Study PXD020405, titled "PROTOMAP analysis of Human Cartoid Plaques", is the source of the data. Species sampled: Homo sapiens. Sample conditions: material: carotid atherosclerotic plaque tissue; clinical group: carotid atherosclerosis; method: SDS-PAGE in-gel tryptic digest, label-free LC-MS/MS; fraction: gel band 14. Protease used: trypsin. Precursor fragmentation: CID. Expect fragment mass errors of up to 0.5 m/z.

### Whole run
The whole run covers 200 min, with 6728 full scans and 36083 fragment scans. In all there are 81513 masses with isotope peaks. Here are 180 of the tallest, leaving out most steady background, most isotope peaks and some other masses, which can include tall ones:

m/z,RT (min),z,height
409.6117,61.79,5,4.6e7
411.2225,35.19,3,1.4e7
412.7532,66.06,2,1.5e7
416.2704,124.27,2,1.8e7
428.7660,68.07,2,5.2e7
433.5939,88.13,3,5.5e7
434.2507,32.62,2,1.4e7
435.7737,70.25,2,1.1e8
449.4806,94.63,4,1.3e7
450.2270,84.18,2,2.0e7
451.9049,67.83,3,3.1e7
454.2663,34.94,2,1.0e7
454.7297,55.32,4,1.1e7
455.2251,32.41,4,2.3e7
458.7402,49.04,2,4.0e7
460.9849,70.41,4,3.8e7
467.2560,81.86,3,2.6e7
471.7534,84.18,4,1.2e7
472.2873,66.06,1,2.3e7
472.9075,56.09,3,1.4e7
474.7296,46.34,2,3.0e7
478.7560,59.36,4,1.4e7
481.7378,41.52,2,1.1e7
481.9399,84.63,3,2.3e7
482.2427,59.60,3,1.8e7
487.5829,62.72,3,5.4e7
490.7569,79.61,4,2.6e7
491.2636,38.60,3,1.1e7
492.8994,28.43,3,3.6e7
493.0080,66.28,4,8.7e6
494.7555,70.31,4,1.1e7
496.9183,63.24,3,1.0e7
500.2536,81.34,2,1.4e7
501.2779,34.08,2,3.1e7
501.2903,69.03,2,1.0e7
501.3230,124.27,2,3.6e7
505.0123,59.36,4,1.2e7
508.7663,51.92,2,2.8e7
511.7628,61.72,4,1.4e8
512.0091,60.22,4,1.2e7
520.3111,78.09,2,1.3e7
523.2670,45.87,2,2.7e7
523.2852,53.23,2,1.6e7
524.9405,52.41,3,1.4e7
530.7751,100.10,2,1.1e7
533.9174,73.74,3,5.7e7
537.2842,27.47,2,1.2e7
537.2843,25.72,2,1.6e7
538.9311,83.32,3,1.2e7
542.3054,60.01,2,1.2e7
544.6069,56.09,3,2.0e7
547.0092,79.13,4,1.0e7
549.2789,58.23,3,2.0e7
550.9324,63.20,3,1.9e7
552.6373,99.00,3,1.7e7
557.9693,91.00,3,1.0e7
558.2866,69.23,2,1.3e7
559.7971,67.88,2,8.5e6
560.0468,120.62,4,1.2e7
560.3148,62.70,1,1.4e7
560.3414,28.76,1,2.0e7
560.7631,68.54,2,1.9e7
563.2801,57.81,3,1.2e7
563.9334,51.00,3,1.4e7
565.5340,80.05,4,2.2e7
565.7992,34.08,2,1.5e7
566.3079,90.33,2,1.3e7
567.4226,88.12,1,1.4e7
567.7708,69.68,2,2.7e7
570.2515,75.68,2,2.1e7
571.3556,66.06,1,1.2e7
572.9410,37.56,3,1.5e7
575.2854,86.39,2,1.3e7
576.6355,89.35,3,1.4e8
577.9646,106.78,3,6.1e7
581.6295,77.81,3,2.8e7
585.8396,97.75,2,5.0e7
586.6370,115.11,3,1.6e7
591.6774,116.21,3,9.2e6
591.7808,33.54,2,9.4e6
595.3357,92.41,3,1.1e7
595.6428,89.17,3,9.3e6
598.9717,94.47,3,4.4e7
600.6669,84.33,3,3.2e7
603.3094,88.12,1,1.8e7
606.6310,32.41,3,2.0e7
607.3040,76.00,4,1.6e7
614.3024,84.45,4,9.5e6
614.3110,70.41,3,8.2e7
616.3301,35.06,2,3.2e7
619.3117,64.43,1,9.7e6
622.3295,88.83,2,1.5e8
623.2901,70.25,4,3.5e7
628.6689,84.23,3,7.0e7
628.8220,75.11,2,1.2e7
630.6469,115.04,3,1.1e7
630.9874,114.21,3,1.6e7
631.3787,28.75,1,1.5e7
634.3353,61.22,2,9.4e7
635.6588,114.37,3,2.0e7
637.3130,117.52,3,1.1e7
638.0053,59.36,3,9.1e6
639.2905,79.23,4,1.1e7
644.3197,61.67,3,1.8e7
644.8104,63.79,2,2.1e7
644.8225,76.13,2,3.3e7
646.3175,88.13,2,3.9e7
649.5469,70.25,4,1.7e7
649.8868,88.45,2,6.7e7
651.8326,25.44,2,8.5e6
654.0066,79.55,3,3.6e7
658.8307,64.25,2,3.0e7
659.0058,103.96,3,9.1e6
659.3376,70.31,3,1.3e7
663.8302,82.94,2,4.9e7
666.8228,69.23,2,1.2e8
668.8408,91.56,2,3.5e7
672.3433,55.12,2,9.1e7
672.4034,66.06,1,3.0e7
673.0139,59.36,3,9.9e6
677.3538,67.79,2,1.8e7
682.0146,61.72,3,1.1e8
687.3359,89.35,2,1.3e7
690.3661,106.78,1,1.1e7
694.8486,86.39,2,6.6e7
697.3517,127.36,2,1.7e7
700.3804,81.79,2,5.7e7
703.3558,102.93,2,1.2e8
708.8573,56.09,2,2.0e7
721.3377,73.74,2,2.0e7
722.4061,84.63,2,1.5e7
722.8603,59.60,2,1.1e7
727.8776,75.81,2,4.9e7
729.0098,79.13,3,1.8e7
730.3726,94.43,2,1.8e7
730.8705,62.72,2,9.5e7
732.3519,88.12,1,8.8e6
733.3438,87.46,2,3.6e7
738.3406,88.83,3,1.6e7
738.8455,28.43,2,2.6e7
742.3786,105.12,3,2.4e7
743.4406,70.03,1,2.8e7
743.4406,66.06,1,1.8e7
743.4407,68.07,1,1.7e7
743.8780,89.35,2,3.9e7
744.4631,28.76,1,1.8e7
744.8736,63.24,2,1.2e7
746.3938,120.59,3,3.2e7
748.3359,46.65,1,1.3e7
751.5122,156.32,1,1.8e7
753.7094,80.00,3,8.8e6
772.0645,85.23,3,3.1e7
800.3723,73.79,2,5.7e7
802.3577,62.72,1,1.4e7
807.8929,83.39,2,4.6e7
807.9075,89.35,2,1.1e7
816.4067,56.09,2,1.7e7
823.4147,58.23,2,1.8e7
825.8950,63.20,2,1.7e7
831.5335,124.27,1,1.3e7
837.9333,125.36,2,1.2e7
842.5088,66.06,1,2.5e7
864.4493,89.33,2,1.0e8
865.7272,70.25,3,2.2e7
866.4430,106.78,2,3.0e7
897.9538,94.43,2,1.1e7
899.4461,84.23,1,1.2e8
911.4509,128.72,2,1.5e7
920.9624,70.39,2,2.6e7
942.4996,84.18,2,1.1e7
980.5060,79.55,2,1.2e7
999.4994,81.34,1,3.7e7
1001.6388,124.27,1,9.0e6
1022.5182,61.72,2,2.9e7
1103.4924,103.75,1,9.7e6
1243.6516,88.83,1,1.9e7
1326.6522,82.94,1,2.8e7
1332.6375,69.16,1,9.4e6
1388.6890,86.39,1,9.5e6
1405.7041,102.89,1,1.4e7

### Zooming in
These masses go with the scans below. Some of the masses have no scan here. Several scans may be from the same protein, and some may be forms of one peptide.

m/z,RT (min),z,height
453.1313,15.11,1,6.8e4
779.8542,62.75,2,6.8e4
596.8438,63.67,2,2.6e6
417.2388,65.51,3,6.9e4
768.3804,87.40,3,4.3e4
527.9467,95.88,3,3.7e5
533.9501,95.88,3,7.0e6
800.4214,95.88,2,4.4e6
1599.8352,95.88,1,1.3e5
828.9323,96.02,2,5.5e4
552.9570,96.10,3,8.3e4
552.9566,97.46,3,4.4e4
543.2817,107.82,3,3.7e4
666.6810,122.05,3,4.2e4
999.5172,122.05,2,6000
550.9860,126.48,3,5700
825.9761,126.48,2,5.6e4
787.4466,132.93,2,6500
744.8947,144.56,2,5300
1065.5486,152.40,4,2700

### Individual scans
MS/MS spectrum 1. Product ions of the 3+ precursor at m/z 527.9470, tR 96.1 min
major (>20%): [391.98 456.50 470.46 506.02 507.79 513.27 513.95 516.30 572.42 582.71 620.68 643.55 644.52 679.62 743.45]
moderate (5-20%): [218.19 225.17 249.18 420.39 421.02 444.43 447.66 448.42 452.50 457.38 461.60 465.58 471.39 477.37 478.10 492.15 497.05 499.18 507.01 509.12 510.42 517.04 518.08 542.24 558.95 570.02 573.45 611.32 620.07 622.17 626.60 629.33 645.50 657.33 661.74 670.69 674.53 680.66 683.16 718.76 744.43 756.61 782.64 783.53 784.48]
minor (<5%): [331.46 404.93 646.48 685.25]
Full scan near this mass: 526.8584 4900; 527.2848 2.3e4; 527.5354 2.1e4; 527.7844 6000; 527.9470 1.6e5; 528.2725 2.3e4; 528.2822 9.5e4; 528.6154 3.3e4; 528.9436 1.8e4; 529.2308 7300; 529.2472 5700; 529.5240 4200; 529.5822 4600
Explained peaks: 643.55 y(6)+ | 470.46 b(9)++ | 506.02 b(10)++ | 644.52 y(6)+ 13C | 572.42 y(5)+ | 679.62 y(13)++ | 743.45 b(7)+ | 420.39 y(8)++ | 683.16 b(13)++ | 626.60 b(12)++ | 477.37 y(9)++ | 718.76 b(14)++ | 756.61 y(7)+ | 444.43 y(4)+ | 218.19 y(2)+ | 225.17 b(2)+ | 570.02 b(11)++ | 573.45 y(5)+ 13C | 744.43 b(7)+ 13C | 629.33 b(6)+ | 611.32 b(6)-H2O+ | 622.17 y(12)++ | 542.24 b(5)+ | 331.46 y(3)+
Sequence: SHDTTSNT[Dehydrated]LAQLLAK, probability 0.85
Source protein: Caveolae-associated protein 3 (CAVIN3, Q969G5)

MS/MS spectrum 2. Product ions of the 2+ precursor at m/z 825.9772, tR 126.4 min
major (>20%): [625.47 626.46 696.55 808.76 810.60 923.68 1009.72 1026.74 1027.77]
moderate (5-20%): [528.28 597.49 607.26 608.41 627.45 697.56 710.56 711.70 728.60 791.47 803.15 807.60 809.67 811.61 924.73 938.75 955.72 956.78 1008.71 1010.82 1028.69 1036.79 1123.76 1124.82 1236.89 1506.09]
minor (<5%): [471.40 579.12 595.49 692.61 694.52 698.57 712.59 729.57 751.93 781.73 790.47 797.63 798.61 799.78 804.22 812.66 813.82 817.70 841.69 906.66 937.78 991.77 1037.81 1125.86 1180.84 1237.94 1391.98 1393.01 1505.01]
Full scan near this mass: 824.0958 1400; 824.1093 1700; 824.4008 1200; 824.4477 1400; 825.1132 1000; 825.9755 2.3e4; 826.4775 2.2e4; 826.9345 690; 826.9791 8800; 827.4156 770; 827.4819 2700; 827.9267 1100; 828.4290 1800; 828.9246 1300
Explained peaks: 625.47 y(6)+ | 1026.74 b(10)+ | 626.46 y(6)+ 13C | 810.60 y(8)+ | 1027.77 b(10)+ 13C | 923.68 y(9)+ | 696.55 y(7)+ | 1009.72 b(10)-NH3+ | 1008.71 b(10)-H2O+ | 811.61 y(8)+ 13C | 1123.76 y(11)+ or b(11)+ | 924.73 y(9)+ 13C | 710.56 b(7)-H2O+ | 728.60 b(7)+ | 955.72 b(9)+ | 697.56 y(7)+ 13C | 1010.82 b(10)-NH3+ 13C | 1236.89 y(12)+ | 1036.79 y(10)+ | 956.78 b(9)+ 13C | 608.41 y(6)-NH3+ | 597.49 b(6)-H2O+ | 938.75 b(9)-NH3+ | 1237.94 y(12)+ 13C | 729.57 b(7)+ 13C | 937.78 b(9)-H2O+ | 471.40 y(4)+ | 906.66 y(9)-NH3+ | 1391.98 b(14)+ | 841.69 b(8)+ | 1180.84 b(12)+ | 1037.81 y(10)+ 13C | 1505.01 b(15)+ | 1393.01 b(14)+ 13C
Sequence: VESVLSLLNAPGPNLK, probability 0.99
Source protein: Interleukin-34 (IL34, Q6ZMJ4)

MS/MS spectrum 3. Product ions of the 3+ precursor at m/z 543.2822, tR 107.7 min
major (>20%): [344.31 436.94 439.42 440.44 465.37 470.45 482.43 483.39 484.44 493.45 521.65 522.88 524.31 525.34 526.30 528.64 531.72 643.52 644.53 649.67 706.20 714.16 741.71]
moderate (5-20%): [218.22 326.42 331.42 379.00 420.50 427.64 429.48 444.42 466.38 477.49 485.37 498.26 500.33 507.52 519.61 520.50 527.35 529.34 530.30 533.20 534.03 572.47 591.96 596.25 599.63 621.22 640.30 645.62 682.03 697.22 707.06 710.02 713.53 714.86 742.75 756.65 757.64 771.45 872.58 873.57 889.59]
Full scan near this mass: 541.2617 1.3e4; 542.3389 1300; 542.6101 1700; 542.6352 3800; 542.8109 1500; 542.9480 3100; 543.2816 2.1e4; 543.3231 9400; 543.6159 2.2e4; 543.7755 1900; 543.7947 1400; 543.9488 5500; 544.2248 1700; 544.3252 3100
Relative to scan 1, this peptide measures about 46.01 Da heavier. Shared peaks include scan 1's y(2)+, y(3)+, y(4)+, y(5)+ and y(6)+. Shifted by that mass, divided by the ion's charge: that scan's b(9)++ to 493.45, b(10)++ to 528.64, b(12)++ to 649.67, b(13)++ to 706.20, b(14)++ to 741.71.
Explained peaks: 643.52 y(6)+ | 706.20 b(13)++ | 493.45 b(9)++ | 649.67 b(12)++ | 436.94 b(8)++ | 644.53 y(6)+ 13C | 528.64 b(10)++ | 741.71 b(14)++ | 572.47 y(5)+ | 756.65 y(7)+ or y(14)++ | 771.45 b(7)+ | 218.22 y(2)+ | 379.00 y(7)++ | 429.48 y(8)++ | 331.42 y(3)+ | 444.42 y(4)+
Sequence: [Formyl]-SHDTTSNTLAQLLAK, probability 0.55; alternatively SHDTTS[Formyl]NTLAQLLAK, probability 0.15; alternatively S[Formyl]HDTTSNTLAQLLAK, probability 0.05
Source protein: Caveolae-associated protein 3 (CAVIN3, Q969G5), if the peptide is right

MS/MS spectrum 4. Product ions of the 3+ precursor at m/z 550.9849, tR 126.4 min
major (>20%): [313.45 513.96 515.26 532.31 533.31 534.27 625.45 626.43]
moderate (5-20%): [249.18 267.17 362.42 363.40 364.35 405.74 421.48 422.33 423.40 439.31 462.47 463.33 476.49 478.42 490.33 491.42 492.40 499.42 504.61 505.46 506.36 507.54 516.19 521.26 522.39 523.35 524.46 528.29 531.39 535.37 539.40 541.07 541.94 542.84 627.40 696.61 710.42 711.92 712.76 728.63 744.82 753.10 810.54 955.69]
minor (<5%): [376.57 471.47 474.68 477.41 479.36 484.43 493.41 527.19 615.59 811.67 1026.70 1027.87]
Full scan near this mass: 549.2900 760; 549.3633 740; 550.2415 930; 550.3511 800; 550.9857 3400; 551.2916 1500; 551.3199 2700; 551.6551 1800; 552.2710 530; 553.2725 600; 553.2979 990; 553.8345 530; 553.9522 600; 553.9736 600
Same neutral mass as scan 2, at another charge and at about the same time. Recurring here: scan 2's b(7)+, b(9)+, b(10)+, y(4)+, y(6)+ and y(8)+.
Explained peaks: 513.96 b(10)++ | 625.45 y(6)+ | 626.43 y(6)+ 13C | 313.45 y(6)++ | 421.48 b(8)++ | 528.29 y(5)+ or b(5)+ | 478.42 b(9)++ | 810.54 y(8)+ | 711.92 y(14)++ | 462.47 y(9)++ | 955.69 b(9)+ | 710.42 b(7)-H2O+ | 753.10 b(15)++ | 405.74 y(8)++ | 728.63 b(7)+ | 811.67 y(8)+ 13C | 1026.70 b(10)+ | 471.47 y(4)+
Sequence: VESVLSLLNAPGPNLK, probability 0.99
Source protein: Interleukin-34 (IL34, Q6ZMJ4)

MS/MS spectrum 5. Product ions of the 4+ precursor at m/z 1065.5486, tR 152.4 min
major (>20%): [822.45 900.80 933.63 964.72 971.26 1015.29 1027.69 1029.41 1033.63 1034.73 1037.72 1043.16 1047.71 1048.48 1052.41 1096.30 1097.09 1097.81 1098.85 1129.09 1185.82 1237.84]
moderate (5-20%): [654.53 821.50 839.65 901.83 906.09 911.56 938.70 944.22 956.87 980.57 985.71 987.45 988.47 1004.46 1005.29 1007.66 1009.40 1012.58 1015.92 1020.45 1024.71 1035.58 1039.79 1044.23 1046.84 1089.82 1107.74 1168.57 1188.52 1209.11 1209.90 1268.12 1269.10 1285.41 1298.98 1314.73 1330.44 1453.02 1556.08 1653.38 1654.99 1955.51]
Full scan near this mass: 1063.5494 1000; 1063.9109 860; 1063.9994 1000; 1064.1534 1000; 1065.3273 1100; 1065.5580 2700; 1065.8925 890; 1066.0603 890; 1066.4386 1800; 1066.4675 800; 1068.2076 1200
Explained peaks: no ion series assigned
Sequence: unknown

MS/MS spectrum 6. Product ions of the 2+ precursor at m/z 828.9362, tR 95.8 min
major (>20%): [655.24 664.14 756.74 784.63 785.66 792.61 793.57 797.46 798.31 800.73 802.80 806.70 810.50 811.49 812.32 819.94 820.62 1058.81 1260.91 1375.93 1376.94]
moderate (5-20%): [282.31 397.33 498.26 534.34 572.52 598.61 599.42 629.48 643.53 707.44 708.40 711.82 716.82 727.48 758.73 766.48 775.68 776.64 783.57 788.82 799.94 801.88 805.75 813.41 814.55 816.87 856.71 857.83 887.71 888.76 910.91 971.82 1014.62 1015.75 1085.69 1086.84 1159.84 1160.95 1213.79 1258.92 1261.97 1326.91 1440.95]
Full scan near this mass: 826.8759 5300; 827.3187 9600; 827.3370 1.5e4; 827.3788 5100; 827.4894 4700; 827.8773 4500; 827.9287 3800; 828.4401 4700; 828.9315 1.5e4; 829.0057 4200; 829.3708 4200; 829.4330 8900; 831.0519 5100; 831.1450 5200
Compared with scan 1, the neutral mass is about 75.04 Da heavier. Shared peaks include scan 1's y(5)+, y(6)+ and y(7)+. Moved by the same mass, divided by the ion's charge: scan 1's b(12)++ to 664.14.
Explained peaks: 819.94 p-H2O++ | 1375.93 y(13)+ | 1376.94 y(13)+ 13C | 1058.81 y(10)+ | 1260.91 y(12)+ | 664.14 b(12)++ | 756.74 y(7)+ | 1085.69 b(10)+ | 1159.84 y(11)+ | 282.31 b(2)+ | 1014.62 b(9)+ | 643.53 y(6)+ | 1213.79 b(11)+ | 1086.84 b(10)+ 13C | 1261.97 y(12)+ 13C | 1160.95 y(11)+ 13C | 397.33 b(3)+ | 1326.91 b(12)+ | 572.52 y(5)+ | 498.26 b(4)+ | 599.42 b(5)+ | 971.82 y(9)+
Sequence: SH[Carbamidomethyl]DTTSNTLAQLLAK, probability 0.60; alternatively [Carbamidomethyl]-SHDTTSNTLAQLLAK, probability 0.05
Source protein: Caveolae-associated protein 3 (CAVIN3, Q969G5), if the peptide is right

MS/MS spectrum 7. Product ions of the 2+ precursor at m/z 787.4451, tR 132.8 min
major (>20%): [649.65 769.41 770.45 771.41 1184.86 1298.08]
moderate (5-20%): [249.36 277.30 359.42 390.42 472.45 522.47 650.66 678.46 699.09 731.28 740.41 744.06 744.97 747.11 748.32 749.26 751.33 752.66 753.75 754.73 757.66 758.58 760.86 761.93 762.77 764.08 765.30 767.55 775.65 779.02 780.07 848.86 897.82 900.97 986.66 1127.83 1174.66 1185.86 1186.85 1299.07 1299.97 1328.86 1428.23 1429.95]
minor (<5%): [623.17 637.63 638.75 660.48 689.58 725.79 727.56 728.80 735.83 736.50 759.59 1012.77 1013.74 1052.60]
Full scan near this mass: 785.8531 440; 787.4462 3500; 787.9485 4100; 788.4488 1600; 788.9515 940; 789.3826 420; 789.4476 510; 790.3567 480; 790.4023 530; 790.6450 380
Explained peaks: 649.65 y(12)++ | 1184.86 y(11)+ | 1298.08 y(12)+ | 731.28 y(13)++ | 1185.86 y(11)+ 13C | 1299.07 y(12)+ 13C | 1127.83 y(10)+ | 277.30 b(2)+ | 1328.86 b(12)+ | 359.42 y(3)+ | 897.82 y(8)+ | 472.45 y(4)+ | 249.36 a(2)+ | 390.42 b(3)+ | 1012.77 y(9)+
Sequence: IYIGDDNPLTLIVK, probability 0.99
Source protein: Integrin alpha-V (ITGAV, P06756)

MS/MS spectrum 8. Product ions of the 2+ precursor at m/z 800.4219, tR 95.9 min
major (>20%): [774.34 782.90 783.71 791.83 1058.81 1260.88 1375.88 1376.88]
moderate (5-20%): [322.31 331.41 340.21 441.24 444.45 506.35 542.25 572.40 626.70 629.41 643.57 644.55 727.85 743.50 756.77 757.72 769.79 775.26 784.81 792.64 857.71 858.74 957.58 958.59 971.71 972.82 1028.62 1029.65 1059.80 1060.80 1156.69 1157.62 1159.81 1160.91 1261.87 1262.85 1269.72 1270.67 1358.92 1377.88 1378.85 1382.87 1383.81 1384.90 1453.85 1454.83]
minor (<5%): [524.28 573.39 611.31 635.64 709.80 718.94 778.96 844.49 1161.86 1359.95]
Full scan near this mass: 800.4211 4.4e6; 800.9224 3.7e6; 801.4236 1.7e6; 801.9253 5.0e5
Relative to scan 1, this peptide measures about 18.01 Da heavier. Shared peaks include that scan's b(5)+, b(6)+, b(7)+, y(3)+, y(4)+, y(5)+, y(6)+ and y(7)+.
Explained peaks: 791.83 p-H2O++ | 1375.88 y(13)+ | 1058.81 y(10)+ | 1260.88 y(12)+ | 1382.87 b(13)+ | 1159.81 y(11)+ | 643.57 y(6)+ | 1261.87 y(12)+ 13C | 756.77 y(7)+ | 1160.91 y(11)+ 13C | 957.58 b(9)+ | 1383.81 b(13)+ 13C | 340.21 b(3)+ | 1156.69 b(11)+ | 1269.72 b(12)+ | 572.40 y(5)+ | 444.45 y(4)+ | 971.71 y(9)+ | 644.55 y(6)+ 13C | 542.25 b(5)+ | 857.71 y(8)+ | 1028.62 b(10)+ | 629.41 b(6)+ | 958.59 b(9)+ 13C | 743.50 b(7)+ | 331.41 y(3)+ | 1157.62 b(11)+ 13C | 1453.85 b(14)+ | 1029.65 b(10)+ 13C | 1358.92 y(13)-NH3+ | 441.24 b(4)+ | 322.31 b(3)-H2O+ | 858.74 y(8)+ 13C | 524.28 b(5)-H2O+ | 611.31 b(6)-H2O+ | 573.39 y(5)+ 13C | 844.49 b(8)+ | 1359.95 y(13)-NH3+ 13C
Sequence: SHDTTSNTLAQLLAK, probability 0.99
Source protein: Caveolae-associated protein 3 (CAVIN3, Q969G5)

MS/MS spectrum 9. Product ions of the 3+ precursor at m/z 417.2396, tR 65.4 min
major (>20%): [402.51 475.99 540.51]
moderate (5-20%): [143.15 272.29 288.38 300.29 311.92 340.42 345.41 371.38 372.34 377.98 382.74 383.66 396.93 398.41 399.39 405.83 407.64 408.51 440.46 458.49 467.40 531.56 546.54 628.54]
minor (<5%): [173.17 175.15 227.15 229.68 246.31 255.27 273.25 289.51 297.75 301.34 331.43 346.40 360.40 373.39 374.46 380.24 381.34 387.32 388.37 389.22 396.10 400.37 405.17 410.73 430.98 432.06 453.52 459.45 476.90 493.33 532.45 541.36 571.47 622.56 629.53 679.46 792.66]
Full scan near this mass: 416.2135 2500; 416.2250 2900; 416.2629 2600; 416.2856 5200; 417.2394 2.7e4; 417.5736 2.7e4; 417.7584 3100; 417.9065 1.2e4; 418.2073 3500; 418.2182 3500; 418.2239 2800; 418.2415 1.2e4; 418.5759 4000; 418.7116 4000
Explained peaks: 475.99 y(9)++ | 540.51 y(10)++ | 531.56 y(10)-H2O++ | 458.49 y(4)+ | 371.38 b(3)+ | 396.93 b(7)++ | 383.66 y(7)++ | 467.40 b(4)-H2O+ | 300.29 b(2)+ | 272.29 a(2)+ | 345.41 y(3)+ | 340.42 b(6)++ | 628.54 y(6)+ | 311.92 b(5)++ | 571.47 y(5)+ | 453.52 b(8)++ | 246.31 y(2)+ | 792.66 b(7)+ | 629.53 y(6)+ 13C | 459.45 y(4)+ 13C | 679.46 b(6)+
Sequence: [Carbamidomethyl]-LEANHGLLVAR, probability 0.80; alternatively LE[Carbamidomethyl]ANHGLLVAR, probability 0.05
Source protein: Caveolae-associated protein 3 (CAVIN3, Q969G5)

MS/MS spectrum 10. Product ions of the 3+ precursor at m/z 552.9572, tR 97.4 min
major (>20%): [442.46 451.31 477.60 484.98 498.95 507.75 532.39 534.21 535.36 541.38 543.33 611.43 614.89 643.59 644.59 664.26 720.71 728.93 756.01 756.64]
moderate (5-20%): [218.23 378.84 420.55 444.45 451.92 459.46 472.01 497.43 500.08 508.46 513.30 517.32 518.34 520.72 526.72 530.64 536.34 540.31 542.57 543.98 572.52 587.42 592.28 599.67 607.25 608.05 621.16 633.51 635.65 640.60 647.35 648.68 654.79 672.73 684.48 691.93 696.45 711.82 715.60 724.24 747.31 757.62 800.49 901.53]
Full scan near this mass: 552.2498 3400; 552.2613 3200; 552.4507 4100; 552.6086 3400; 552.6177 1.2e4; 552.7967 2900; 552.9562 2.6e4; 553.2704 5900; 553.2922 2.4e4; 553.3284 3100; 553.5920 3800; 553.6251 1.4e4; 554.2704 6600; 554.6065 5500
Explained peaks: 720.71 b(13)++ | 643.59 y(6)+ | 498.95 b(9)-H2O++ | 756.64 y(7)+ | 664.26 b(12)++ | 451.31 b(8)++ | 507.75 b(9)++ | 644.59 y(6)+ 13C | 543.33 b(10)++ | 756.01 b(14)++ | 572.52 y(5)+ | 901.53 b(8)+ | 800.49 b(7)+ | 218.23 y(2)+ | 444.45 y(4)+ | 378.84 y(7)++ | 757.62 y(7)+ 13C
Sequence: SHD[Carbamidomethyl]TTSNTLAQLLAK, probability 0.25; alternatively [Carbamidomethyl]-SHDTTSNTLAQLLAK, probability 0.25; alternatively SH[Carbamidomethyl]DTTSNTLAQLLAK, probability 0.20
Source protein: Caveolae-associated protein 3 (CAVIN3, Q969G5), if the peptide is right

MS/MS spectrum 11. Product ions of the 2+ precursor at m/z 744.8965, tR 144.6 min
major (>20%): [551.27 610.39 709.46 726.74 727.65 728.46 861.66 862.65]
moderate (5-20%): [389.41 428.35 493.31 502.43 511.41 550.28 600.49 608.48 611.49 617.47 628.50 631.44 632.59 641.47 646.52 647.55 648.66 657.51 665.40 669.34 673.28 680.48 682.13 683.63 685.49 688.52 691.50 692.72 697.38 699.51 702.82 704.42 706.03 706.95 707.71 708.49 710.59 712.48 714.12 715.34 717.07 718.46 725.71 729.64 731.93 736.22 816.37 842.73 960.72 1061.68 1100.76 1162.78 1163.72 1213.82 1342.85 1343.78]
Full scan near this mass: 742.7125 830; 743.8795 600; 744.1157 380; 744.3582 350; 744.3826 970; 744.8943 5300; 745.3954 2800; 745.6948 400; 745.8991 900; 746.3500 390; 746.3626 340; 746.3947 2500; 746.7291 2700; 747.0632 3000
Explained peaks: 610.39 b(6)-H2O+ | 861.66 y(7)+ | 862.65 y(7)+ 13C | 736.22 p-H2O++ | 1061.68 y(9)+ | 631.44 y(5)+ | 502.43 y(4)+ | 1162.78 y(10)+ | 628.50 b(6)+ | 1163.72 y(10)+ 13C | 1213.82 b(11)+ | 389.41 y(3)+ | 960.72 y(8)+ | 1100.76 b(10)+ | 617.47 y(11)++ | 712.48 b(7)-NH3+ | 600.49 a(6)+ | 511.41 b(5)-H2O+ | 1342.85 b(12)+ | 428.35 b(4)+ | 608.48 y(11)-H2O++ | 1343.78 b(12)+ 13C
Sequence: [Formyl]-NLATTVTEEILEK, probability 0.80
Source protein: Heterogeneous nuclear ribonucleoprotein R (HNRNPR, O43390), if the peptide is right

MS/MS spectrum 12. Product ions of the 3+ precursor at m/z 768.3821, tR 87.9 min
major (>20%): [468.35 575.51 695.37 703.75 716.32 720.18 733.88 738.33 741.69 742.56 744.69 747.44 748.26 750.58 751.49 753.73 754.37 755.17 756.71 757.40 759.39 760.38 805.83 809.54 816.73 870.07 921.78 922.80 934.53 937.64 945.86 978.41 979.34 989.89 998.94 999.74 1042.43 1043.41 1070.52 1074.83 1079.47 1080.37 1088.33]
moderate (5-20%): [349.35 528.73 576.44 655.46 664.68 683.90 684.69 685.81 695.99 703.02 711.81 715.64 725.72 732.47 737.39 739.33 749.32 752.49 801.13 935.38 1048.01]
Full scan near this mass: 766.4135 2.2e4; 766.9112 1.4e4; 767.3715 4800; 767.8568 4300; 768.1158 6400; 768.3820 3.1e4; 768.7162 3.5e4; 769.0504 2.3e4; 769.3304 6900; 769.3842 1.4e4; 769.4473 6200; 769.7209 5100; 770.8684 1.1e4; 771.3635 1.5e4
Explained peaks: 1079.47 b(19)++ | 733.88 y(12)++ | 978.41 y(17)++ | 750.58 b(7)+ | 1042.43 y(18)++ | 921.78 y(16)++ | 684.69 y(11)++ | 349.35 b(3)+
Sequence: YGKIAGC[Carbamidomethyl]SVHK[Formyl]GFAFVQYDK, probability 0.35; alternatively YGKIAGC[Carbamidomethyl]S[Formyl]VHKGFAFVQYDK, probability 0.35; alternatively YGKIAGC[Carbamidomethyl]SVHKGFAFVQYDK[Formyl], probability 0.05
Source protein: Heterogeneous nuclear ribonucleoprotein C-like 1 (HNRNPCL1, O60812) (or a close relative), if the peptide is right

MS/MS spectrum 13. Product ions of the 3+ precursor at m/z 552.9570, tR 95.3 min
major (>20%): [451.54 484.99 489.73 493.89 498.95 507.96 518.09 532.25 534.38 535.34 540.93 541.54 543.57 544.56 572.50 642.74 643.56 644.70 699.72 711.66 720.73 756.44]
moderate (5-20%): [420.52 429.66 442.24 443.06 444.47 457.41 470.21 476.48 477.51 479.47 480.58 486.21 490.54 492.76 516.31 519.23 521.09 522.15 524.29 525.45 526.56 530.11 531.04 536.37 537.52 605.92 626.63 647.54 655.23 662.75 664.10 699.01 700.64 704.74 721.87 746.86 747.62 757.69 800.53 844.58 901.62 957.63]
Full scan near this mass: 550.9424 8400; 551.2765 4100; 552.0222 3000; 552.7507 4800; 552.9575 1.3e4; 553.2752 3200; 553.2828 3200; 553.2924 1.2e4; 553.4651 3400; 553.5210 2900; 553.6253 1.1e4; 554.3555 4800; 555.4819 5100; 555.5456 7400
Explained peaks: 643.56 y(6)+ | 720.73 b(13)++ | 507.96 b(9)++ | 543.57 b(10)++ | 644.70 y(6)+ 13C | 451.54 b(8)++ | 572.50 y(5)+ | 664.10 b(12)++ | 429.66 y(8)++ | 800.53 b(7)+ | 444.47 y(4)+ | 530.11 y(10)++
Sequence: [Carbamidomethyl]-SHDTTSNTLAQLLAK, probability 0.30; alternatively SHD[Carbamidomethyl]TTSNTLAQLLAK, probability 0.20; alternatively SH[Carbamidomethyl]DTTSNTLAQLLAK, probability 0.15
Source protein: Caveolae-associated protein 3 (CAVIN3, Q969G5), if the peptide is right

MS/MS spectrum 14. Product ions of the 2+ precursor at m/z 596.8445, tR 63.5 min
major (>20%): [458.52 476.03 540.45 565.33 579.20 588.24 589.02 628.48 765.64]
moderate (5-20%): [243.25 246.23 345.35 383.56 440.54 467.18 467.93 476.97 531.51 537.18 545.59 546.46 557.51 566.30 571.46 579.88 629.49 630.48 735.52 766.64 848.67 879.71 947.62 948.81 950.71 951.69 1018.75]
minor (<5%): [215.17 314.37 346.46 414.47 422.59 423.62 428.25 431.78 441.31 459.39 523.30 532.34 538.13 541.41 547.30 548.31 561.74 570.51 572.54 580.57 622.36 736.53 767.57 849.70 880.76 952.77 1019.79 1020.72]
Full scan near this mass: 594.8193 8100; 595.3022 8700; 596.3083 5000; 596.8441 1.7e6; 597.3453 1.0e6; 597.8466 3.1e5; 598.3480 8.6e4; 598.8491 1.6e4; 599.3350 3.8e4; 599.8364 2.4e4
Explained peaks: 476.03 y(9)++ | 588.24 p-H2O++ | 628.48 y(6)+ | 565.33 b(5)+ | 765.64 y(7)+ | 540.45 y(10)++ | 458.52 y(4)+ | 629.49 y(6)+ 13C | 950.71 y(9)+ | 440.54 y(8)++ or y(4)-H2O+ | 947.62 b(9)+ | 383.56 y(7)++ | 766.64 y(7)+ 13C | 735.52 b(7)+ | 531.51 y(10)-H2O++ | 951.69 y(9)+ 13C | 879.71 y(8)+ | 848.67 b(8)+ | 345.35 y(3)+ | 571.46 y(5)+ | 1018.75 b(10)+ | 246.23 y(2)+ | 566.30 b(5)+ 13C | 243.25 b(2)+ | 948.81 b(9)+ 13C | 459.39 y(4)+ 13C | 1019.79 b(10)+ 13C | 215.17 a(2)+ | 849.70 b(8)+ 13C | 736.53 b(7)+ 13C | 314.37 b(3)+ | 428.25 b(4)+ | 548.31 b(5)-NH3+ | 880.76 y(8)+ 13C | 622.36 b(6)+ | 572.54 y(5)+ 13C
Sequence: LEANHGLLVAR, probability 0.99
Source protein: Caveolae-associated protein 3 (CAVIN3, Q969G5)

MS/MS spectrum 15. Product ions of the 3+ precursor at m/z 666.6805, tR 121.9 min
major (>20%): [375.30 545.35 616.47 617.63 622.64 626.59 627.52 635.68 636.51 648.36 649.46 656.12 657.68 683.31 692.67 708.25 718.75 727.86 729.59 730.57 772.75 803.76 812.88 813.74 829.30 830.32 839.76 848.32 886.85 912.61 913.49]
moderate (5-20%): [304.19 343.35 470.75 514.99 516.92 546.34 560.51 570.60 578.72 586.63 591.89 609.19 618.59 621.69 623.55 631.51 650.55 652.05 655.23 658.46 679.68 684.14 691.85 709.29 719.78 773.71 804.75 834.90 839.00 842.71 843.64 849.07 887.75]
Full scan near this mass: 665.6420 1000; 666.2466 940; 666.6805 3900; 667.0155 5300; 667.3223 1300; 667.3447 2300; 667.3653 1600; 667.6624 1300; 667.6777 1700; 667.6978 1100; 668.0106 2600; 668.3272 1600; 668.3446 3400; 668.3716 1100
Explained peaks: 635.68 b(12)++ | 616.47 y(5)+ | 848.32 b(16)++ | 545.35 y(4)+ | 812.88 b(15)++ | 729.59 y(6)+ | 375.30 y(3)+ | 727.86 b(14)++ | 617.63 y(5)+ 13C | 730.57 y(6)+ 13C | 912.61 b(17)++ | 304.19 y(2)+ | 691.85 b(13)++ | 546.34 y(4)+ 13C | 514.99 b(10)++ | 842.71 y(7)+
Sequence: SHDTTSNTLAQLLAK[Acetyl]AER, probability 0.90
Source protein: Caveolae-associated protein 3 (CAVIN3, Q969G5)

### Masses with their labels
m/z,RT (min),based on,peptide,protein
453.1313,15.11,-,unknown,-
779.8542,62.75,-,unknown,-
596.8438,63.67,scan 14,LEANHGLLVAR,CAVIN3
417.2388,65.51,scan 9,[Carbamidomethyl]-LEANHGLLVAR (site uncertain),CAVIN3
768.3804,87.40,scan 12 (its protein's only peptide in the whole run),YGKIAGC[Carbamidomethyl]SVHK[Formyl]GFAFVQYDK (only a guess),"HNRNPCL1 (or a close relative), if the peptide is right (rests on one peptide)"
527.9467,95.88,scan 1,SHDTTSNT[Dehydrated]LAQLLAK,CAVIN3
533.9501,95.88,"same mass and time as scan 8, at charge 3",SHDTTSNTLAQLLAK,CAVIN3
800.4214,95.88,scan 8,SHDTTSNTLAQLLAK,CAVIN3
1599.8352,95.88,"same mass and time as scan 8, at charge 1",SHDTTSNTLAQLLAK,CAVIN3
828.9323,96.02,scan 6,SH[Carbamidomethyl]DTTSNTLAQLLAK (uncertain),"CAVIN3, if the peptide is right"
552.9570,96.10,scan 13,[Carbamidomethyl]-SHDTTSNTLAQLLAK (only a guess),"CAVIN3, if the peptide is right"
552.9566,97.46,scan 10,SHD[Carbamidomethyl]TTSNTLAQLLAK (only a guess),"CAVIN3, if the peptide is right"
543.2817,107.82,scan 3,[Formyl]-SHDTTSNTLAQLLAK (uncertain),"CAVIN3, if the peptide is right"
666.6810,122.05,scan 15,SHDTTSNTLAQLLAK[Acetyl]AER,CAVIN3
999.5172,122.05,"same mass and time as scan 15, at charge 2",SHDTTSNTLAQLLAK[Acetyl]AER,CAVIN3
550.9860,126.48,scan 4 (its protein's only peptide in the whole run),VESVLSLLNAPGPNLK,IL34 (rests on one peptide)
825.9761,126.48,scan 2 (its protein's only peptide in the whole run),VESVLSLLNAPGPNLK,IL34 (rests on one peptide)
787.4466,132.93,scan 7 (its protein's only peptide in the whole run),IYIGDDNPLTLIVK,ITGAV (rests on one peptide)
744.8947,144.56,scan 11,[Formyl]-NLATTVTEEILEK (uncertain),"HNRNPR, if the peptide is right"
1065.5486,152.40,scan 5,unknown,-

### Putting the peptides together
- Scans 1, 8, 9, 14 and 15: 3 peptides of Caveolae-associated protein 3 (CAVIN3, Q969G5). These scans cover residues 70-87 and 109-119 of its 261 residues. Scans 3, 6, 10 and 13 may belong here too.